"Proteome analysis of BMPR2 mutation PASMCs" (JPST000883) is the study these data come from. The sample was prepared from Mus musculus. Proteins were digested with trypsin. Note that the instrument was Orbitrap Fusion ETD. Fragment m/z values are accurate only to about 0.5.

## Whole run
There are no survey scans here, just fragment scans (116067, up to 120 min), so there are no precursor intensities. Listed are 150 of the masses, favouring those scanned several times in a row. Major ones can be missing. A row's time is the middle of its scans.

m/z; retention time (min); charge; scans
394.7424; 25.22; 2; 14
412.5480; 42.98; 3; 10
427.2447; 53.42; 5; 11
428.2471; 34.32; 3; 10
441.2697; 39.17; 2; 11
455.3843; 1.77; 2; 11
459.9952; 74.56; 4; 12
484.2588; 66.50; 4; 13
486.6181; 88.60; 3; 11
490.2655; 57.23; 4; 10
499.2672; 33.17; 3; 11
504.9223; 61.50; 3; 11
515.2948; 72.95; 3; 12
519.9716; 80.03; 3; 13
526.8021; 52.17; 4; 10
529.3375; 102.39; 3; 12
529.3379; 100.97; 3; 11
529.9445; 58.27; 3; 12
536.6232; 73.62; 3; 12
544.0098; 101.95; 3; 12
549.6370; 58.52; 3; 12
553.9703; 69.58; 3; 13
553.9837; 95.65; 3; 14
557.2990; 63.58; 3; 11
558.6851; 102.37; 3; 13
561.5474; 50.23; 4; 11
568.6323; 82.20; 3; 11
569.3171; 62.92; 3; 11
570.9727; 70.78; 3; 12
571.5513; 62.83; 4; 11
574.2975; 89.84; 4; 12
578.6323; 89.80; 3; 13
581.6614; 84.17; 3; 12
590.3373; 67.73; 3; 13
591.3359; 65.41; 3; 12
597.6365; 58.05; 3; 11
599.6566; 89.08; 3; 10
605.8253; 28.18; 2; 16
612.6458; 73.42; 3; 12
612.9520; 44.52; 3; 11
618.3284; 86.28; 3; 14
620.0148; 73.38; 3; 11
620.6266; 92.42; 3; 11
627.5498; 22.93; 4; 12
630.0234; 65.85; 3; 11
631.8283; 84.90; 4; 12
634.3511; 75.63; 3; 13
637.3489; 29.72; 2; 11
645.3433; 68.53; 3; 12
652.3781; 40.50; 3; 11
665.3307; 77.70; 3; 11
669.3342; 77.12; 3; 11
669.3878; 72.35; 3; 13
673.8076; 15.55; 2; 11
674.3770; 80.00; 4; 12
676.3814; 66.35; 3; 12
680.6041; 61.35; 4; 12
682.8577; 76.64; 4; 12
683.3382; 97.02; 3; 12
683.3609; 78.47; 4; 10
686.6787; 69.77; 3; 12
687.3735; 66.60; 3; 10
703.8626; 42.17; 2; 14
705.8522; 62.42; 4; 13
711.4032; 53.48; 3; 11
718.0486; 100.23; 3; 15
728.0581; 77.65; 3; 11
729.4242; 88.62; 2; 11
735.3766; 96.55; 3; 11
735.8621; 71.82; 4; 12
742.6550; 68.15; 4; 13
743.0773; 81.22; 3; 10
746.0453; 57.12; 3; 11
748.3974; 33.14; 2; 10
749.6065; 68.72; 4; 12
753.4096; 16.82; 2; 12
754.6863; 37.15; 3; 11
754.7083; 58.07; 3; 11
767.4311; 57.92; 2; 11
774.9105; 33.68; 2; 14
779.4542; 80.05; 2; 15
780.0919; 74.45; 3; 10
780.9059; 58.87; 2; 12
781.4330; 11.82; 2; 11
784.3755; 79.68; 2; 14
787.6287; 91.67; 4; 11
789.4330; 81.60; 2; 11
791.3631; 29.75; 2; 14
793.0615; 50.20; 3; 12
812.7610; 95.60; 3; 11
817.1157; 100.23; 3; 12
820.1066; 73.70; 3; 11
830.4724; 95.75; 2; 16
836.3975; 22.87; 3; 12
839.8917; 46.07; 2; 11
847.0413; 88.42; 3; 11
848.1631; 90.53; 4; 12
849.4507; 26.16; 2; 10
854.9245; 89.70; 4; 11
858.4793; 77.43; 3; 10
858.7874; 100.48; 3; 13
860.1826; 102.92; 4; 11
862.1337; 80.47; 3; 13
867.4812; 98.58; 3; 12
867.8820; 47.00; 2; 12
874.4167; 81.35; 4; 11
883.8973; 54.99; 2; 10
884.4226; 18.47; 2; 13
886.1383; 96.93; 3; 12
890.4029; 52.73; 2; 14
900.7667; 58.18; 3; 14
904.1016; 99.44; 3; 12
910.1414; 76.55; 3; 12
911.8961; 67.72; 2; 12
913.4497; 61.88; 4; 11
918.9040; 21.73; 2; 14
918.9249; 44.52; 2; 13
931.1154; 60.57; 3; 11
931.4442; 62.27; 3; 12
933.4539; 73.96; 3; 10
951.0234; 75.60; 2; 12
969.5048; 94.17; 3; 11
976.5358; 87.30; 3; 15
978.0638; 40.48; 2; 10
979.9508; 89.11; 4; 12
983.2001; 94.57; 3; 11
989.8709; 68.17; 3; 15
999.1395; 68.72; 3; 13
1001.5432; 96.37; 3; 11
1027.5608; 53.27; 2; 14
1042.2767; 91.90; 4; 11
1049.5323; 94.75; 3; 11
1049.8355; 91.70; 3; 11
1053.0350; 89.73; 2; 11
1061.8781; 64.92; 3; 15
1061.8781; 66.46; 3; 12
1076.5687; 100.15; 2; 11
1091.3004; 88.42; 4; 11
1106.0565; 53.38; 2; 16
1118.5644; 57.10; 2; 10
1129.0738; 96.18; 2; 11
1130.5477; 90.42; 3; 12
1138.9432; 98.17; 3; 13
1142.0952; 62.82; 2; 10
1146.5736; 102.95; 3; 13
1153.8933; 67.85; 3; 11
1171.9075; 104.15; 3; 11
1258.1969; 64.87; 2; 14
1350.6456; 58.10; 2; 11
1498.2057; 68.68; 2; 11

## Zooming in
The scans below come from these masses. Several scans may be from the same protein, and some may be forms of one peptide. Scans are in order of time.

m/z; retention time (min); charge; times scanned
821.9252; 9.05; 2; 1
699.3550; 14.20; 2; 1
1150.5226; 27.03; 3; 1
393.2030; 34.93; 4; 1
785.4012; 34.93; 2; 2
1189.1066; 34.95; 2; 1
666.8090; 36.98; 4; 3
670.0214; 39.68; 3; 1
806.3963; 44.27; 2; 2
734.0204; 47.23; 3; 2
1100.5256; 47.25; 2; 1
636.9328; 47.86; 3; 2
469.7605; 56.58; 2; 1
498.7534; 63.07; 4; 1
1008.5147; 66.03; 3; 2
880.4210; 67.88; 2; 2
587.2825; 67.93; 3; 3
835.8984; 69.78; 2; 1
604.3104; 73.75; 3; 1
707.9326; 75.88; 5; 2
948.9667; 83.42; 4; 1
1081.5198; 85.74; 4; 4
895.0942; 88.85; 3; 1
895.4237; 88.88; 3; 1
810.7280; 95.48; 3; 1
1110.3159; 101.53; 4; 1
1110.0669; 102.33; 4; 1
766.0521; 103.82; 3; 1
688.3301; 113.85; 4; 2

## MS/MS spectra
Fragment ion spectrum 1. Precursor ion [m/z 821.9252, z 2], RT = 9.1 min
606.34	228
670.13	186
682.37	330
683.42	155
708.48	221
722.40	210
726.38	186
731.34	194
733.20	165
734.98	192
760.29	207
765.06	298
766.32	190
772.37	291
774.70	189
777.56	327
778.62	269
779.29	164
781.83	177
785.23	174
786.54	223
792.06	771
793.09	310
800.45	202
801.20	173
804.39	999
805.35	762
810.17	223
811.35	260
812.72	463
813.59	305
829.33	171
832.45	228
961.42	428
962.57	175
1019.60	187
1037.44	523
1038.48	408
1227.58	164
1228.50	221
Candidates: {"AQHIRPEEHEQLR": 0.99}
What each peak is: y8 at 1037.44, parent-H2O 2+ at 812.72, b8 at 961.42, y8 13C at 1038.48, y5 at 682.37, y6 at 811.35, b7 at 832.45, b5 at 606.34, y12 2+ at 786.54, y11 2+ at 722.40, b12 2+ at 734.98, b8 13C at 962.57, b10 at 1227.58, y5 13C at 683.42

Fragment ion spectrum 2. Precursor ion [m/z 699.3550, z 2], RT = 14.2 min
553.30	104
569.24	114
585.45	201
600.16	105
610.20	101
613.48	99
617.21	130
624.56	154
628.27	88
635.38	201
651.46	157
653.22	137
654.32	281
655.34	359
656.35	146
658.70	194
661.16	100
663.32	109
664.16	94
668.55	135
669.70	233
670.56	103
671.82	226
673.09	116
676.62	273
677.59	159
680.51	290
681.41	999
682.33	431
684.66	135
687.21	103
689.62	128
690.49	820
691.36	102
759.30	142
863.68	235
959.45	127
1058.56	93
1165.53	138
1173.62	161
Candidates: {"SHDVNVEDLNKK": 0.99}
What each peak is: parent-H2O 2+ at 690.49, b6-NH3 at 635.38, y10 at 1173.62, y5 at 617.21, y8 at 959.45, b5 at 553.30, y9 at 1058.56

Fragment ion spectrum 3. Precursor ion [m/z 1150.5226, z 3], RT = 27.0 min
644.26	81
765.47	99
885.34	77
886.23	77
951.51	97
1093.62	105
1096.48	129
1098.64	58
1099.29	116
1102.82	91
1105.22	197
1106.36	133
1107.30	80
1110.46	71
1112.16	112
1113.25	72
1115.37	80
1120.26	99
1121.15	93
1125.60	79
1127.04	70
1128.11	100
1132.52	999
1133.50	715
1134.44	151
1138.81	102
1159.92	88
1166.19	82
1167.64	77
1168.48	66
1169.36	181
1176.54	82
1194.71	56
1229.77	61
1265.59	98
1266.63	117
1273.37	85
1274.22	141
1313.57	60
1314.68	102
Candidates: {"QKSDAEEDGVTGSQDEEDSKPKAEEDEILNR at M+1": 0.55, "something else": 0.45}
What each peak is: a11 at 1132.52, y16 2+ at 951.51, y5 at 644.26, b8-NH3 at 886.23, b8-H2O at 885.34, y11 at 1313.57

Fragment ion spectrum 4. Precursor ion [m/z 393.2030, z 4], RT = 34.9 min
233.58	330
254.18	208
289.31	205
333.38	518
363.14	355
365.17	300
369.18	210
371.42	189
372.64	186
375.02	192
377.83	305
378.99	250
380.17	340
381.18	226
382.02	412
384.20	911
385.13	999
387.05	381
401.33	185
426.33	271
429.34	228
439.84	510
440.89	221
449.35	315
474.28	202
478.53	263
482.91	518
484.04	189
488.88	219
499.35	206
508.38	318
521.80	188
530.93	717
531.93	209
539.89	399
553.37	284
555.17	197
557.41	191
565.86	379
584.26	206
Candidates: {"RPDADLKTYFTDK": 0.90}
What each peak is: b9 2+ at 530.93, y11 3+ at 439.84, y9 2+ at 565.86, y3 at 363.14, y8 2+ at 508.38, b8 2+ at 449.35, y9 3+ at 377.83, b3 at 369.18, b2 at 254.18, b5 at 555.17

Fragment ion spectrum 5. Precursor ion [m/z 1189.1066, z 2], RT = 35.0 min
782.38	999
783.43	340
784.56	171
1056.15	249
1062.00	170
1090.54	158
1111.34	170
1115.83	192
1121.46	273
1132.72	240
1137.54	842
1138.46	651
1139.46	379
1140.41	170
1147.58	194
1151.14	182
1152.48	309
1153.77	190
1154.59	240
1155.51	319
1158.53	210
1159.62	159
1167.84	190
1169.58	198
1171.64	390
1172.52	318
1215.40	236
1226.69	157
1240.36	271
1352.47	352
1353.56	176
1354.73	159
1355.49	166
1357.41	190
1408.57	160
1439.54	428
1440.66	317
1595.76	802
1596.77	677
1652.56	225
Candidates: {"VGVIKEVNVSPC[+57.0215]PTDPC[+57.0215]QLHK": 0.90}
What each peak is: y6 at 782.38, b15 at 1595.76, b15 13C at 1596.77, y12 at 1439.54, y11 at 1352.47, y6 13C at 783.43, y12 13C at 1440.66, y14 at 1652.56, y11 13C at 1353.56, y19 2+ at 1111.34

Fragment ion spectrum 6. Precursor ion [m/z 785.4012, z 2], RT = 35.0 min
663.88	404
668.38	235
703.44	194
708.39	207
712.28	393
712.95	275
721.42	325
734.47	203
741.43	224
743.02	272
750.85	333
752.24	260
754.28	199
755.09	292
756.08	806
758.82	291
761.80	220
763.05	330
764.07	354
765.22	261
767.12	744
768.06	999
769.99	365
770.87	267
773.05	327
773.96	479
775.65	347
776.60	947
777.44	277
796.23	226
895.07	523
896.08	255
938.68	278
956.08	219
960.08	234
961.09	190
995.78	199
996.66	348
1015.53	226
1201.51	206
Candidates: {"RPDADLKTYFTDK": 0.90}
What each peak is: parent-H2O 2+ at 776.60, b6 at 668.38, y8 at 1015.53, y10 at 1201.51

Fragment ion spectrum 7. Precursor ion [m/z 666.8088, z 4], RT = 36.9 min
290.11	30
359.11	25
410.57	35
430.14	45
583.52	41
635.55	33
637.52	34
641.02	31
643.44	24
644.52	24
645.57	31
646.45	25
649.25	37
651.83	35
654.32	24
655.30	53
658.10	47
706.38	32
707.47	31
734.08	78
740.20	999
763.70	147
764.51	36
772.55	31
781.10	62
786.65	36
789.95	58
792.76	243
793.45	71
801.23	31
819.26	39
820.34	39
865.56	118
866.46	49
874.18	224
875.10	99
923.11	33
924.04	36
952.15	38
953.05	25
Candidates: {"C[+57.0215]ESAPGC[+57.0215]GVWQRPMIDNPNYKGK": 0.90}
What each peak is: y21 3+ at 792.76, y14 2+ at 874.18, y20 3+ at 763.70, b15 2+ at 865.56, y13 2+ at 781.10, b4-H2O at 430.14, b8 at 819.26, y16 2+ at 952.15, y6 at 706.38, b8-H2O at 801.23, b2 at 290.11, b3-H2O at 359.11

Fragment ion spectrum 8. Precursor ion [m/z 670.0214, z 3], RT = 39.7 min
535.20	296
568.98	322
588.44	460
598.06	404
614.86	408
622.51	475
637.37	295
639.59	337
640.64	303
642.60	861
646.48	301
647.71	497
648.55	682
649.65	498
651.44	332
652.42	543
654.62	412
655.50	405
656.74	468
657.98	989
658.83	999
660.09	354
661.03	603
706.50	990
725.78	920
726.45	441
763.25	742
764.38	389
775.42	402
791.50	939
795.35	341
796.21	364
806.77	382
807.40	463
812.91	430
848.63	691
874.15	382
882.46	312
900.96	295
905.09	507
Candidates: {"QALNGLSQLTYSSGSPTKR": 0.90}
What each peak is: y13 2+ at 706.50, y15 2+ at 791.50, y14 2+ at 763.25, y16 2+ at 848.63, y17 2+ at 905.09, y5 at 588.44

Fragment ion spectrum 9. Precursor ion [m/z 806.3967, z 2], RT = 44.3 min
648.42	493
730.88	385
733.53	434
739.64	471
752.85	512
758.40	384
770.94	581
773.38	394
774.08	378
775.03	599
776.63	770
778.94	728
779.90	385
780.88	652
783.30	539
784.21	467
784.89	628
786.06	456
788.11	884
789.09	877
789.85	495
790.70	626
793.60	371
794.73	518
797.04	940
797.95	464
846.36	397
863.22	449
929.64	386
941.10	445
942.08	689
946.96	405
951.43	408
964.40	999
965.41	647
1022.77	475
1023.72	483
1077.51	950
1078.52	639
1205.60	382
Candidates: {"TFRDISEDLKSSVD": 0.90}
What each peak is: b8 at 964.40, b9 at 1077.51, b8 13C at 965.41, b9 13C at 1078.52, y6 at 648.42, b10 at 1205.60

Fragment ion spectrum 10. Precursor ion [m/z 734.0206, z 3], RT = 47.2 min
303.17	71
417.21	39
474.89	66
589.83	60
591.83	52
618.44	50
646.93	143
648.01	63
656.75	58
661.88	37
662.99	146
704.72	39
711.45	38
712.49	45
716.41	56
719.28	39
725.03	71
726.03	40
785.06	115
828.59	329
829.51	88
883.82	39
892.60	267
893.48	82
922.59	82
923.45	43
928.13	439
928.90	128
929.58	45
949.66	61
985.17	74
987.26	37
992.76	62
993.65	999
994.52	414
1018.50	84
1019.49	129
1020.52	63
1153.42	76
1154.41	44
Candidates: {"TLMAQSIYGGRVDNEFDQR": 0.99}
What each peak is: y17 2+ at 993.65, y16 2+ at 928.13, y14 2+ at 828.59, y15 2+ at 892.60, y17 3+ at 662.99, y11 2+ at 646.93, y13 2+ at 785.06, y2 at 303.17, b17 2+ at 949.66, y10 2+ at 618.44, b4 at 417.21

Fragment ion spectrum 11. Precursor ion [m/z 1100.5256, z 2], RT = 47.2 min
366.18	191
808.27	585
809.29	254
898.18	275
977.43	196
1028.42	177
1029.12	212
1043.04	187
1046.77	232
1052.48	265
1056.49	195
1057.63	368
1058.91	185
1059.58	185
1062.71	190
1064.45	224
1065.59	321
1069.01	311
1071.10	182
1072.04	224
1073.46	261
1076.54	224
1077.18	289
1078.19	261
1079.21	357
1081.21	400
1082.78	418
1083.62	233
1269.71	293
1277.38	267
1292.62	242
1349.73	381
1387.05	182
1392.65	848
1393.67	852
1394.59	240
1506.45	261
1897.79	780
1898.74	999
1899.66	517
Candidates: {"TLMAQSIYGGRVDNEFDQR": 0.90}
What each peak is: b17 13C at 1898.74, b13 13C at 1393.67, b13 at 1392.65, b17 at 1897.79, y6 at 808.27, b12 at 1277.38, b14 at 1506.45, y6 13C at 809.29, y11 at 1292.62

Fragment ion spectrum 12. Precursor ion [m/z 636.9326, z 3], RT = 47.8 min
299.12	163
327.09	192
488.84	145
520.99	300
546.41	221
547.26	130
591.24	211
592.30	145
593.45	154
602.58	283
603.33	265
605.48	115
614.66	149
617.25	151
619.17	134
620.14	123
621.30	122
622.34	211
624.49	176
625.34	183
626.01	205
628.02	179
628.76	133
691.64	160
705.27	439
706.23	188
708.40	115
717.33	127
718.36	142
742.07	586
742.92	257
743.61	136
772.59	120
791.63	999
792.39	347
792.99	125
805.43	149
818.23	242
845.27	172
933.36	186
Candidates: {"SHESFQEMDLNDDWR": 0.90}
What each peak is: y5 at 705.27, y6 at 818.23, b9 2+ at 546.41, y4 at 591.24, y5 13C at 706.23, y7 at 933.36, b7 at 845.27, b8 2+ at 488.84, b12 2+ at 717.33, b12-H2O 2+ at 708.40

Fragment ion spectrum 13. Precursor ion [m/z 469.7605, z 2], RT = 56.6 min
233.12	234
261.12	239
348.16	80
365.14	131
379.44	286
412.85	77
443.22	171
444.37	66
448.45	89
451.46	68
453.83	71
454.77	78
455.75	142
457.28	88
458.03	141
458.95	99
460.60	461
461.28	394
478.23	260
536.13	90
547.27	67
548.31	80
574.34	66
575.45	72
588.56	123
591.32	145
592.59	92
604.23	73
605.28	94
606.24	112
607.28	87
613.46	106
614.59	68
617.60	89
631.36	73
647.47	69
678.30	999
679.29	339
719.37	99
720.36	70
Candidates: {"FLSILCSR": 0.98}
What each peak is: y6 at 678.30, parent-H2O 2+ at 460.60, y6 13C at 679.29, y4 at 478.23, b2 at 261.12, a2 at 233.12, b4-H2O at 443.22, y5 at 591.32, y3 at 365.14, b3 at 348.16, b4-H2O 13C at 444.37

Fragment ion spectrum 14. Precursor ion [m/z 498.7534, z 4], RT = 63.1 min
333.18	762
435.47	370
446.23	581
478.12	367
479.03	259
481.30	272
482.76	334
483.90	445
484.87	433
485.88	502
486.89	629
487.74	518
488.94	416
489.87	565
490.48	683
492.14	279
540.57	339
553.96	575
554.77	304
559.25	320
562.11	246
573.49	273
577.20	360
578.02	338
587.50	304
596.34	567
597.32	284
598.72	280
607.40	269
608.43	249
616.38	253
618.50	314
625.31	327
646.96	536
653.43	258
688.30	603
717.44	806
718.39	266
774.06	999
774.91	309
Candidates: {"AMKGAGTDEGC[+57.0215]LIEILASR": 0.90}
What each peak is: b15 2+ at 774.06, b14 2+ at 717.44, y3 at 333.18, y6 or y12 2+ at 688.30, y4 at 446.23, b12 2+ at 596.34, y5 at 559.25

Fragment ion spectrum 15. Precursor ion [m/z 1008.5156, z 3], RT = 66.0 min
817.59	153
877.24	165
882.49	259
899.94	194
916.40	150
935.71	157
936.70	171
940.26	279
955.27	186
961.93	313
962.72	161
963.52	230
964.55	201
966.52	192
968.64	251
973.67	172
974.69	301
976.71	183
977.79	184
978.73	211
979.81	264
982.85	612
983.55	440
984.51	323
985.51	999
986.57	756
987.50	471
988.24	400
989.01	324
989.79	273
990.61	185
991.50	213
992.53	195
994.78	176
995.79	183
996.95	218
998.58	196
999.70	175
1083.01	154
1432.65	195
Candidates: {"AMSRPILYSNWLSKDYIPVDQEELR": 0.60, "something else": 0.40}
What each peak is: y8 at 985.51, y8 13C at 986.57, b16 2+ at 963.52, a9 at 991.50, b12 at 1432.65

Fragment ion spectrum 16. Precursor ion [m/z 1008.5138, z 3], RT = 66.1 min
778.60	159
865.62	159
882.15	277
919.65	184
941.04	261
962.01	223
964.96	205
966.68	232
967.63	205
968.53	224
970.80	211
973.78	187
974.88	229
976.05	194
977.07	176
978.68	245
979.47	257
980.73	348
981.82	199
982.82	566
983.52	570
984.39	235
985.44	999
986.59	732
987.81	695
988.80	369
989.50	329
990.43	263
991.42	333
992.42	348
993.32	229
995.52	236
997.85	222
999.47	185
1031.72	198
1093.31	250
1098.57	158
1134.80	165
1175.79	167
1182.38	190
Candidates: {"AMSRPILYSNWLSKDYIPVDQEELR": 0.60, "something else": 0.40}
What each peak is: y8 at 985.44, y8 13C at 986.59, b15 2+ at 882.15, b20 2+ or y19-H2O 2+ at 1175.79, y9 at 1098.57

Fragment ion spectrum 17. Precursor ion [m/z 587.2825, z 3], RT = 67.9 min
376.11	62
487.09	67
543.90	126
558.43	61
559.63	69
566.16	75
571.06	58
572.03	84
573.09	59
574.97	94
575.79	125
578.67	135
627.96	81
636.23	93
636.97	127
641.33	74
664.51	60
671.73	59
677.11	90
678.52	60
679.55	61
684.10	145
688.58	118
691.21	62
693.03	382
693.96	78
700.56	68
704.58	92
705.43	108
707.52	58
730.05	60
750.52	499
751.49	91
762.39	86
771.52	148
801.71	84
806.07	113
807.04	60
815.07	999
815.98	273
Candidates: {"SMAASGNLGHTPFLDEL": 0.99}
What each peak is: b16 2+ at 815.07, b15 2+ at 750.52, b14 2+ at 693.03, y15 2+ at 771.52, b16-H2O 2+ at 806.07, y5 at 636.23, y13 2+ at 700.56, y3 at 376.11

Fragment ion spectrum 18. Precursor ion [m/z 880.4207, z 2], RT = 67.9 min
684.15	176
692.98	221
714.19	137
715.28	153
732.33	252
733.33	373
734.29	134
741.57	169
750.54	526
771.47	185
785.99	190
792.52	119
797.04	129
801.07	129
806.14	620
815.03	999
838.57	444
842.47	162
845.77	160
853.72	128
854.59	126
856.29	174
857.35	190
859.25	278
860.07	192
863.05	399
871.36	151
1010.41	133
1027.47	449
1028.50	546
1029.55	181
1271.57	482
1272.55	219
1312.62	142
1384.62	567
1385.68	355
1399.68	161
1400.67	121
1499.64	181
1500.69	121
The same neutral mass as scan 17, at another charge and at about the same time. The peaks in common include that scan's b14 2+, b15 2+ and b16 2+.
Candidates: {"SMAASGNLGHTPFLDEL": 0.99}
What each peak is: b16 2+ at 815.03, b14 at 1384.62, y9 at 1028.50, b15 2+ at 750.54, b13 at 1271.57, b11 at 1027.47, y6 at 733.33, b14 13C at 1385.68, b8 at 732.33, b14 2+ at 692.98, b13 13C at 1272.55, y15 2+ or b9-H2O at 771.47, y9 13C at 1029.55, b15 at 1499.64, y13 at 1399.68, b8-NH3 at 715.28, parent-H2O 2+ at 871.36, y12 at 1312.62, y6 13C at 734.29, b11-NH3 at 1010.41, y13 13C at 1400.67, b15 13C at 1500.69

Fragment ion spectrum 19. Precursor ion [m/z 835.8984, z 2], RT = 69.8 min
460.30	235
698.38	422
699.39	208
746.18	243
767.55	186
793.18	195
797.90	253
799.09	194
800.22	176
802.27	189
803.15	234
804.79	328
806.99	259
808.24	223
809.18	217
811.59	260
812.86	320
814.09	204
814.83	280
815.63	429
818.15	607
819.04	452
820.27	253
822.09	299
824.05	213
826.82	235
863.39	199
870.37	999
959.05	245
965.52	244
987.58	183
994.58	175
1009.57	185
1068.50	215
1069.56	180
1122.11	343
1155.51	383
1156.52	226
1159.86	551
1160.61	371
Candidates: {"LGTDESCFNMILATR": 0.90}
What each peak is: y7 at 818.15, y10 at 1155.51, y8 at 965.52, y4 at 460.30, parent-H2O 2+ at 826.82, y10 13C at 1156.52, y9 at 1068.50, y9 13C at 1069.56

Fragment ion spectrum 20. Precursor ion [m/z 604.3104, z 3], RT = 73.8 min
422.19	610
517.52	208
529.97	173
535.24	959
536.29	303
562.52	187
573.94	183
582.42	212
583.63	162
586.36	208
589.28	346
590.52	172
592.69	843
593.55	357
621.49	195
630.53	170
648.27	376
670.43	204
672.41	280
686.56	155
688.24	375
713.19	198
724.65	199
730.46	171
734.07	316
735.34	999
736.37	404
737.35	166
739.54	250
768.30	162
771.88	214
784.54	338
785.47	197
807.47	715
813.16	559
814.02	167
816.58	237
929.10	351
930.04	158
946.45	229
Candidates: {"WGTDEVKFLSILC[+57.0215]SR": 0.99}
What each peak is: y6 at 735.34, y4 at 535.24, y3 at 422.19, y14 2+ at 813.16, y6 13C at 736.37, y5 at 648.27, b6 at 688.24, b5 at 589.28, y13 2+ at 784.54, y12 2+ at 734.07, y4 13C at 536.29, b10 2+ at 582.42, y9 2+ at 562.52, b9-H2O 2+ at 529.97, b12-H2O 2+ at 686.56

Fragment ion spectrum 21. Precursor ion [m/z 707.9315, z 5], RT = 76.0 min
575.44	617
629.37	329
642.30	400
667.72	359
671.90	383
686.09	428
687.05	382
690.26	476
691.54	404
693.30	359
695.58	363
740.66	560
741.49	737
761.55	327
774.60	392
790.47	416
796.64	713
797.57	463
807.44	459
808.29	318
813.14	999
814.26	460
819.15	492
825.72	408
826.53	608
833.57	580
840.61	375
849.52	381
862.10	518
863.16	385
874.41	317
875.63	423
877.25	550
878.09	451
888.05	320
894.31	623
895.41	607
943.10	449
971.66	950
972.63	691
Candidates: {"FRC[+57.0215]PEALFQPSFLGMESC[+57.0215]GIHETTFNSIMK at M+1": 0.70, "FRC[+57.0215]PEALFQ[+0.9840]PSFLGMESC[+57.0215]GIHETTFNSIMK": 0.10, "FRC[+57.0215]PEALFQPSFLGMESC[+57.0215]GIHETTFN[+0.9840]SIMK": 0.05, "something else": 0.15}
What each peak is for the leading candidate: y17 2+ at 971.66, b5 at 690.26, y16 2+ at 943.10, y7 at 840.61, b7 at 874.41

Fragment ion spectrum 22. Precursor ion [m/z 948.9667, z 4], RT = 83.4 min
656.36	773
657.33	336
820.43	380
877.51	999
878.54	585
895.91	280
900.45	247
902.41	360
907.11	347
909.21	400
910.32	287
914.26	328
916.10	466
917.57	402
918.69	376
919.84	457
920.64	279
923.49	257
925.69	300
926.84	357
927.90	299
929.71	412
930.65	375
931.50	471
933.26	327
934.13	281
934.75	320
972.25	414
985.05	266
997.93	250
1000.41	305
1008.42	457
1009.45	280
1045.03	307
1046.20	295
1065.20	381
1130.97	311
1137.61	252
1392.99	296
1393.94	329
Candidates: {"KAEEVVPPAMYQFSQYVC[+57.0215]QQTGLEMPQLPTPPK at M+1": 0.20, "KAEEVVPPAMYQFSQ[+0.9840]YVC[+57.0215]QQTGLEMPQLPTPPK": 0.10, "KAEEVVPPAMYQ[+0.9840]FSQYVC[+57.0215]QQTGLEMPQLPTPPK": 0.10, "KAEEVVPPAMYQFSQYVC[+57.0215]QQ[+0.9840]TGLEMPQLPTPPK": 0.05, "something else": 0.55}
What each peak is for the leading candidate: y8 at 877.51, b6 at 656.36, y8 13C at 878.54, y9 at 1008.42, b6 13C at 657.33, b16 2+ at 934.75, b24 2+ at 1392.99, y9 13C at 1009.45, y10 at 1137.61

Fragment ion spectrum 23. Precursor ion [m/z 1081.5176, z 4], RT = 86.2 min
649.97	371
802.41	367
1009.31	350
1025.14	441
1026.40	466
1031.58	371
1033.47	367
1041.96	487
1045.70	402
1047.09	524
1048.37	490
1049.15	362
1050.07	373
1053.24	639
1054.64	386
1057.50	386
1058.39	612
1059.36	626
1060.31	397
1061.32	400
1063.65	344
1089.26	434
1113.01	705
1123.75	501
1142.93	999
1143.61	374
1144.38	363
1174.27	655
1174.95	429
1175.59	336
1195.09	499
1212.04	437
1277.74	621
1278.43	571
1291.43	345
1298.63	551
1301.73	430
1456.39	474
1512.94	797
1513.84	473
Candidates: unidentified

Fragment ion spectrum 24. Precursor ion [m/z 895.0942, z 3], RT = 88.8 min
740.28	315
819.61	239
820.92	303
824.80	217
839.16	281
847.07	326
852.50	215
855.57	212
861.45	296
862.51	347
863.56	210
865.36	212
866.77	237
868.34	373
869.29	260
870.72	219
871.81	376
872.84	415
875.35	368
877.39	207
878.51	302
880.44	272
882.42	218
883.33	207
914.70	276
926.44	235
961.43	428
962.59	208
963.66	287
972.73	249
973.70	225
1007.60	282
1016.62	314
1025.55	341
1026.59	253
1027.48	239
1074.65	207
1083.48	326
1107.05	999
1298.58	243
Candidates: {"SWSHYTVPAGMTVIQWVSDFSER": 0.90}
What each peak is: y17 2+ at 961.43, y8 at 1025.55, y6 at 740.28, b7 at 861.45, b17-H2O 2+ at 963.66, y7 at 839.16, y8 13C at 1026.59, b17 2+ at 972.73, y22 2+ at 1298.58

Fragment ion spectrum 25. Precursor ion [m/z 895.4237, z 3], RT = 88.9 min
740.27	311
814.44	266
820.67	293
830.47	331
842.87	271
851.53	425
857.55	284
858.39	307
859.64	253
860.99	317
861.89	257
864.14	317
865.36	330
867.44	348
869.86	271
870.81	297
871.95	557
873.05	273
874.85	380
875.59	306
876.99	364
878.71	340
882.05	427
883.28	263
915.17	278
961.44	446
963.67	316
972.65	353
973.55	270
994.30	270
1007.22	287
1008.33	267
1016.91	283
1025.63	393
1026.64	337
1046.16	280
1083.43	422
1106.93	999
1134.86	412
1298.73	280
Candidates: unassigned

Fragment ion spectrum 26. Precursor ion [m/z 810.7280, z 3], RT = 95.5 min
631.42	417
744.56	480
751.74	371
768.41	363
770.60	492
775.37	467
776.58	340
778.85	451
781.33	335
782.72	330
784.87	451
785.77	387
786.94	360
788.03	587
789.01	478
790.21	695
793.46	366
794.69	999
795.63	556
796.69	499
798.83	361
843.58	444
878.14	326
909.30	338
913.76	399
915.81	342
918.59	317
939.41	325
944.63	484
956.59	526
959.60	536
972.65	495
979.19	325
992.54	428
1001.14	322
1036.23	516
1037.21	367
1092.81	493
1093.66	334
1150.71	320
Candidates: {"MDIDEDTAEKFYEVLLELEK": 0.90}
What each peak is: b13 2+ at 794.69, y17 2+ at 1036.23, y8 at 972.65, y18 2+ at 1092.81, y12 2+ at 770.60, y6 at 744.56, y7 at 843.58, y5 at 631.42

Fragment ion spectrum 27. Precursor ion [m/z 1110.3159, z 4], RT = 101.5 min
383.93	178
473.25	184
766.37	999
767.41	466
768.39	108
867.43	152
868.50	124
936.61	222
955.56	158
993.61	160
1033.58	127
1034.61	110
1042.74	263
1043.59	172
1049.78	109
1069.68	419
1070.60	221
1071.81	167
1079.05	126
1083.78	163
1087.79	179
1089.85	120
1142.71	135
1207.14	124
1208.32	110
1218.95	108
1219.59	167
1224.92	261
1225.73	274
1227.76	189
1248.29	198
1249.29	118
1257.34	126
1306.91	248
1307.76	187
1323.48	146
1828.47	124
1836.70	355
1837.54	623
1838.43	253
Candidates: {"THLYTLILNPDNSFEILVDQSVVNSGNLLNDMTPPVNPSR at M+1": 0.55, "THLYTLILNPDN[+0.9840]SFEILVDQSVVNSGNLLNDMTPPVNPSR": 0.10, "THLYTLILN[+0.9840]PDNSFEILVDQSVVNSGNLLNDMTPPVNPSR": 0.05, "THLYTLILNPDNSFEILVDQSVVNSGN[+0.9840]LLNDMTPPVNPSR": 0.05, "something else": 0.25}
What each peak is for the leading candidate: y7 at 766.37, y7 13C at 767.41, b9 at 1069.68, b33 2+ at 1836.70, b18 2+ at 1042.74, b23 2+ at 1306.91, b16 2+ at 936.61, b9 13C at 1070.60, b22-H2O 2+ at 1248.29, y4 at 473.25, y7 2+ at 383.93, b8 at 955.56, y8 at 867.43, b22 2+ at 1257.34

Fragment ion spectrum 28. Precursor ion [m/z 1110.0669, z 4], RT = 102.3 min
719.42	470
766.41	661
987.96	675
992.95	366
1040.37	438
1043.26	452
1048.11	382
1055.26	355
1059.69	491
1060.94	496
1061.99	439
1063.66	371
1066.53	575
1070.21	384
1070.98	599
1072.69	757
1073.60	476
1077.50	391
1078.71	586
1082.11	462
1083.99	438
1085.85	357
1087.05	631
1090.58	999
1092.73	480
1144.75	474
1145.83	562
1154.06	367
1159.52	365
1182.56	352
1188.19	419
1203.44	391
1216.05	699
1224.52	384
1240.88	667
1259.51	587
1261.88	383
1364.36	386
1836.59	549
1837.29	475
Candidates: {"THLYTLILNPDNSFEILVDQSVVNSGNLLNDMTPPVNPSR": 0.60, "something else": 0.40}
What each peak is: y7 at 766.41, b33 2+ at 1836.59, b17 2+ at 992.95

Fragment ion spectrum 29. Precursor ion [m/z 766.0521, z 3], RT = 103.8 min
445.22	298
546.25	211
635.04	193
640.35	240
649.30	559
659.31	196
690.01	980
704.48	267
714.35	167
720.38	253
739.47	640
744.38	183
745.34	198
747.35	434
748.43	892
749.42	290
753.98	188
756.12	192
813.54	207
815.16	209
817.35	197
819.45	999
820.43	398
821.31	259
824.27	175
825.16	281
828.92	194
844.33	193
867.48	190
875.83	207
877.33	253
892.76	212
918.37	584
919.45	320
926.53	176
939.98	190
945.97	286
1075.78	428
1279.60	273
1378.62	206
Candidates: {"TSATKGTGLDEAM[+15.9949]EWLVETLK": 0.90}
What each peak is: b20 2+ at 1075.78, b13 at 1279.60, b8 at 704.48, b13 2+ at 640.35, b6 at 546.25, y15 2+ at 875.83, b9 at 817.35

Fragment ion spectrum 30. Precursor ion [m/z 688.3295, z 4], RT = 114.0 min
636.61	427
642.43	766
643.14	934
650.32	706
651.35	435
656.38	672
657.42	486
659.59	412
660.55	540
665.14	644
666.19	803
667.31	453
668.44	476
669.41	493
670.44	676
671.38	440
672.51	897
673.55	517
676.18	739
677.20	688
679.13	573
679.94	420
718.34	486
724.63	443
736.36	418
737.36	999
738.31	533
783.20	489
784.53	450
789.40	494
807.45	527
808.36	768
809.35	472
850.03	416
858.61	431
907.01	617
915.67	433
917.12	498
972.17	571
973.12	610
Candidates: {"EKLCYVALDFEQEMATAASSSSLEK": 0.90}
What each peak is: y7 at 737.36, y8 at 808.36, y6 at 650.32, y13 2+ or b11 2+ at 656.38, b17 2+ at 972.17, y7 13C at 738.31, b7 at 807.45, y8 13C at 809.35, y16 2+ at 858.61, b6 at 736.36

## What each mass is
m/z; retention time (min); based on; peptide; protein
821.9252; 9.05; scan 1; AQHIRPEEHEQLR; Uaca
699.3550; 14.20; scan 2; SHDVNVEDLNKK; Uaca
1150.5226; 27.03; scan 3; QKSDAEEDGVTGSQDEEDSKPKAEEDEILNR at M+1 (uncertain); Canx, if the peptide is right
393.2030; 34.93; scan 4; RPDADLKTYFTDK; Canx
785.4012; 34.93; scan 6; RPDADLKTYFTDK; Canx
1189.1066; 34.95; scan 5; VGVIKEVNVSPC[+57.0215]PTDPC[+57.0215]QLHK; Npc2
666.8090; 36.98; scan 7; C[+57.0215]ESAPGC[+57.0215]GVWQRPMIDNPNYKGK; Canx
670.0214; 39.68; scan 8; QALNGLSQLTYSSGSPTKR; Uaca
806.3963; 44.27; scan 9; TFRDISEDLKSSVD; Tmem245
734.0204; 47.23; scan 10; TLMAQSIYGGRVDNEFDQR; Dync1h1
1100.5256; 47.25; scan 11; TLMAQSIYGGRVDNEFDQR; Dync1h1
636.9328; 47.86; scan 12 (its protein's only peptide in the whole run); SHESFQEMDLNDDWR; Fkbp14 (rests on one peptide)
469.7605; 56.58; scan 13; FLSILCSR; Anxa4
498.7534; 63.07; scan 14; AMKGAGTDEGC[+57.0215]LIEILASR; Anxa4
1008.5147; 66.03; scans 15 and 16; AMSRPILYSNWLSKDYIPVDQEELR (uncertain); Dync1h1, if the peptide is right
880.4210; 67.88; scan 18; SMAASGNLGHTPFLDEL; Uqcrc2
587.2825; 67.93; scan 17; SMAASGNLGHTPFLDEL; Uqcrc2
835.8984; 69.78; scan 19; LGTDESCFNMILATR; Anxa7
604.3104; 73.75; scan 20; WGTDEVKFLSILC[+57.0215]SR; Anxa4
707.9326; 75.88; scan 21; FRC[+57.0215]PEALFQPSFLGMESC[+57.0215]GIHETTFNSIMK at M+1 (modification uncertain); Actb (or a close relative)
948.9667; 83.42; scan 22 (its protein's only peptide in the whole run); KAEEVVPPAMYQFSQYVC[+57.0215]QQTGLEMPQLPTPPK at M+1 (only a guess); Micos13, if the peptide is right (rests on one peptide)
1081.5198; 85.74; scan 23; unlabelled; -
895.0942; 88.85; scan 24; SWSHYTVPAGMTVIQWVSDFSER; Dync1h1
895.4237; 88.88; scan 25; unlabelled; -
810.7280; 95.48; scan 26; MDIDEDTAEKFYEVLLELEK; Hsd17b7
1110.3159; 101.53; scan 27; THLYTLILNPDNSFEILVDQSVVNSGNLLNDMTPPVNPSR at M+1 (uncertain); Canx, if the peptide is right
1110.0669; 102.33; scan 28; THLYTLILNPDNSFEILVDQSVVNSGNLLNDMTPPVNPSR (uncertain); Canx, if the peptide is right
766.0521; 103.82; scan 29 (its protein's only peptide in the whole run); TSATKGTGLDEAM[+15.9949]EWLVETLK; Arl1 (rests on one peptide)
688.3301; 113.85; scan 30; EKLCYVALDFEQEMATAASSSSLEK; Actb (or a close relative)

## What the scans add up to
- Scans 1, 2 and 8: 3 peptides of Uveal autoantigen with coiled-coil domains and ankyrin repeats (Uaca, Q8CGB3). These scans cover residues 681-693, 758-769 and 1328-1346 of its 1411 residues.
- Scans 4, 6 and 7: 2 peptides of Calnexin (Canx, P35564). These scans cover residues 222-234 and 361-383 of its 591 residues. Scans 3, 27 and 28 may belong here too.
- Scans 10, 11 and 24: 2 peptides of Cytoplasmic dynein 1 heavy chain 1 (Dync1h1, Q9JHU4). These scans cover residues 4243-4261 and 4461-4483 of its 4644 residues. Scans 15 and 16 may belong here too.
- Scans 13, 14 and 20: 3 peptides of Annexin A4 (Anxa4, P97429). These scans cover residues 98-116 and 186-200 of its 319 residues.
- Scans 21 and 30: 2 peptides of Actin, cytoplasmic 1 (Actb, P60710). These scans cover residues 214-238 and 255-284 of its 375 residues. Each could also come from a close relative.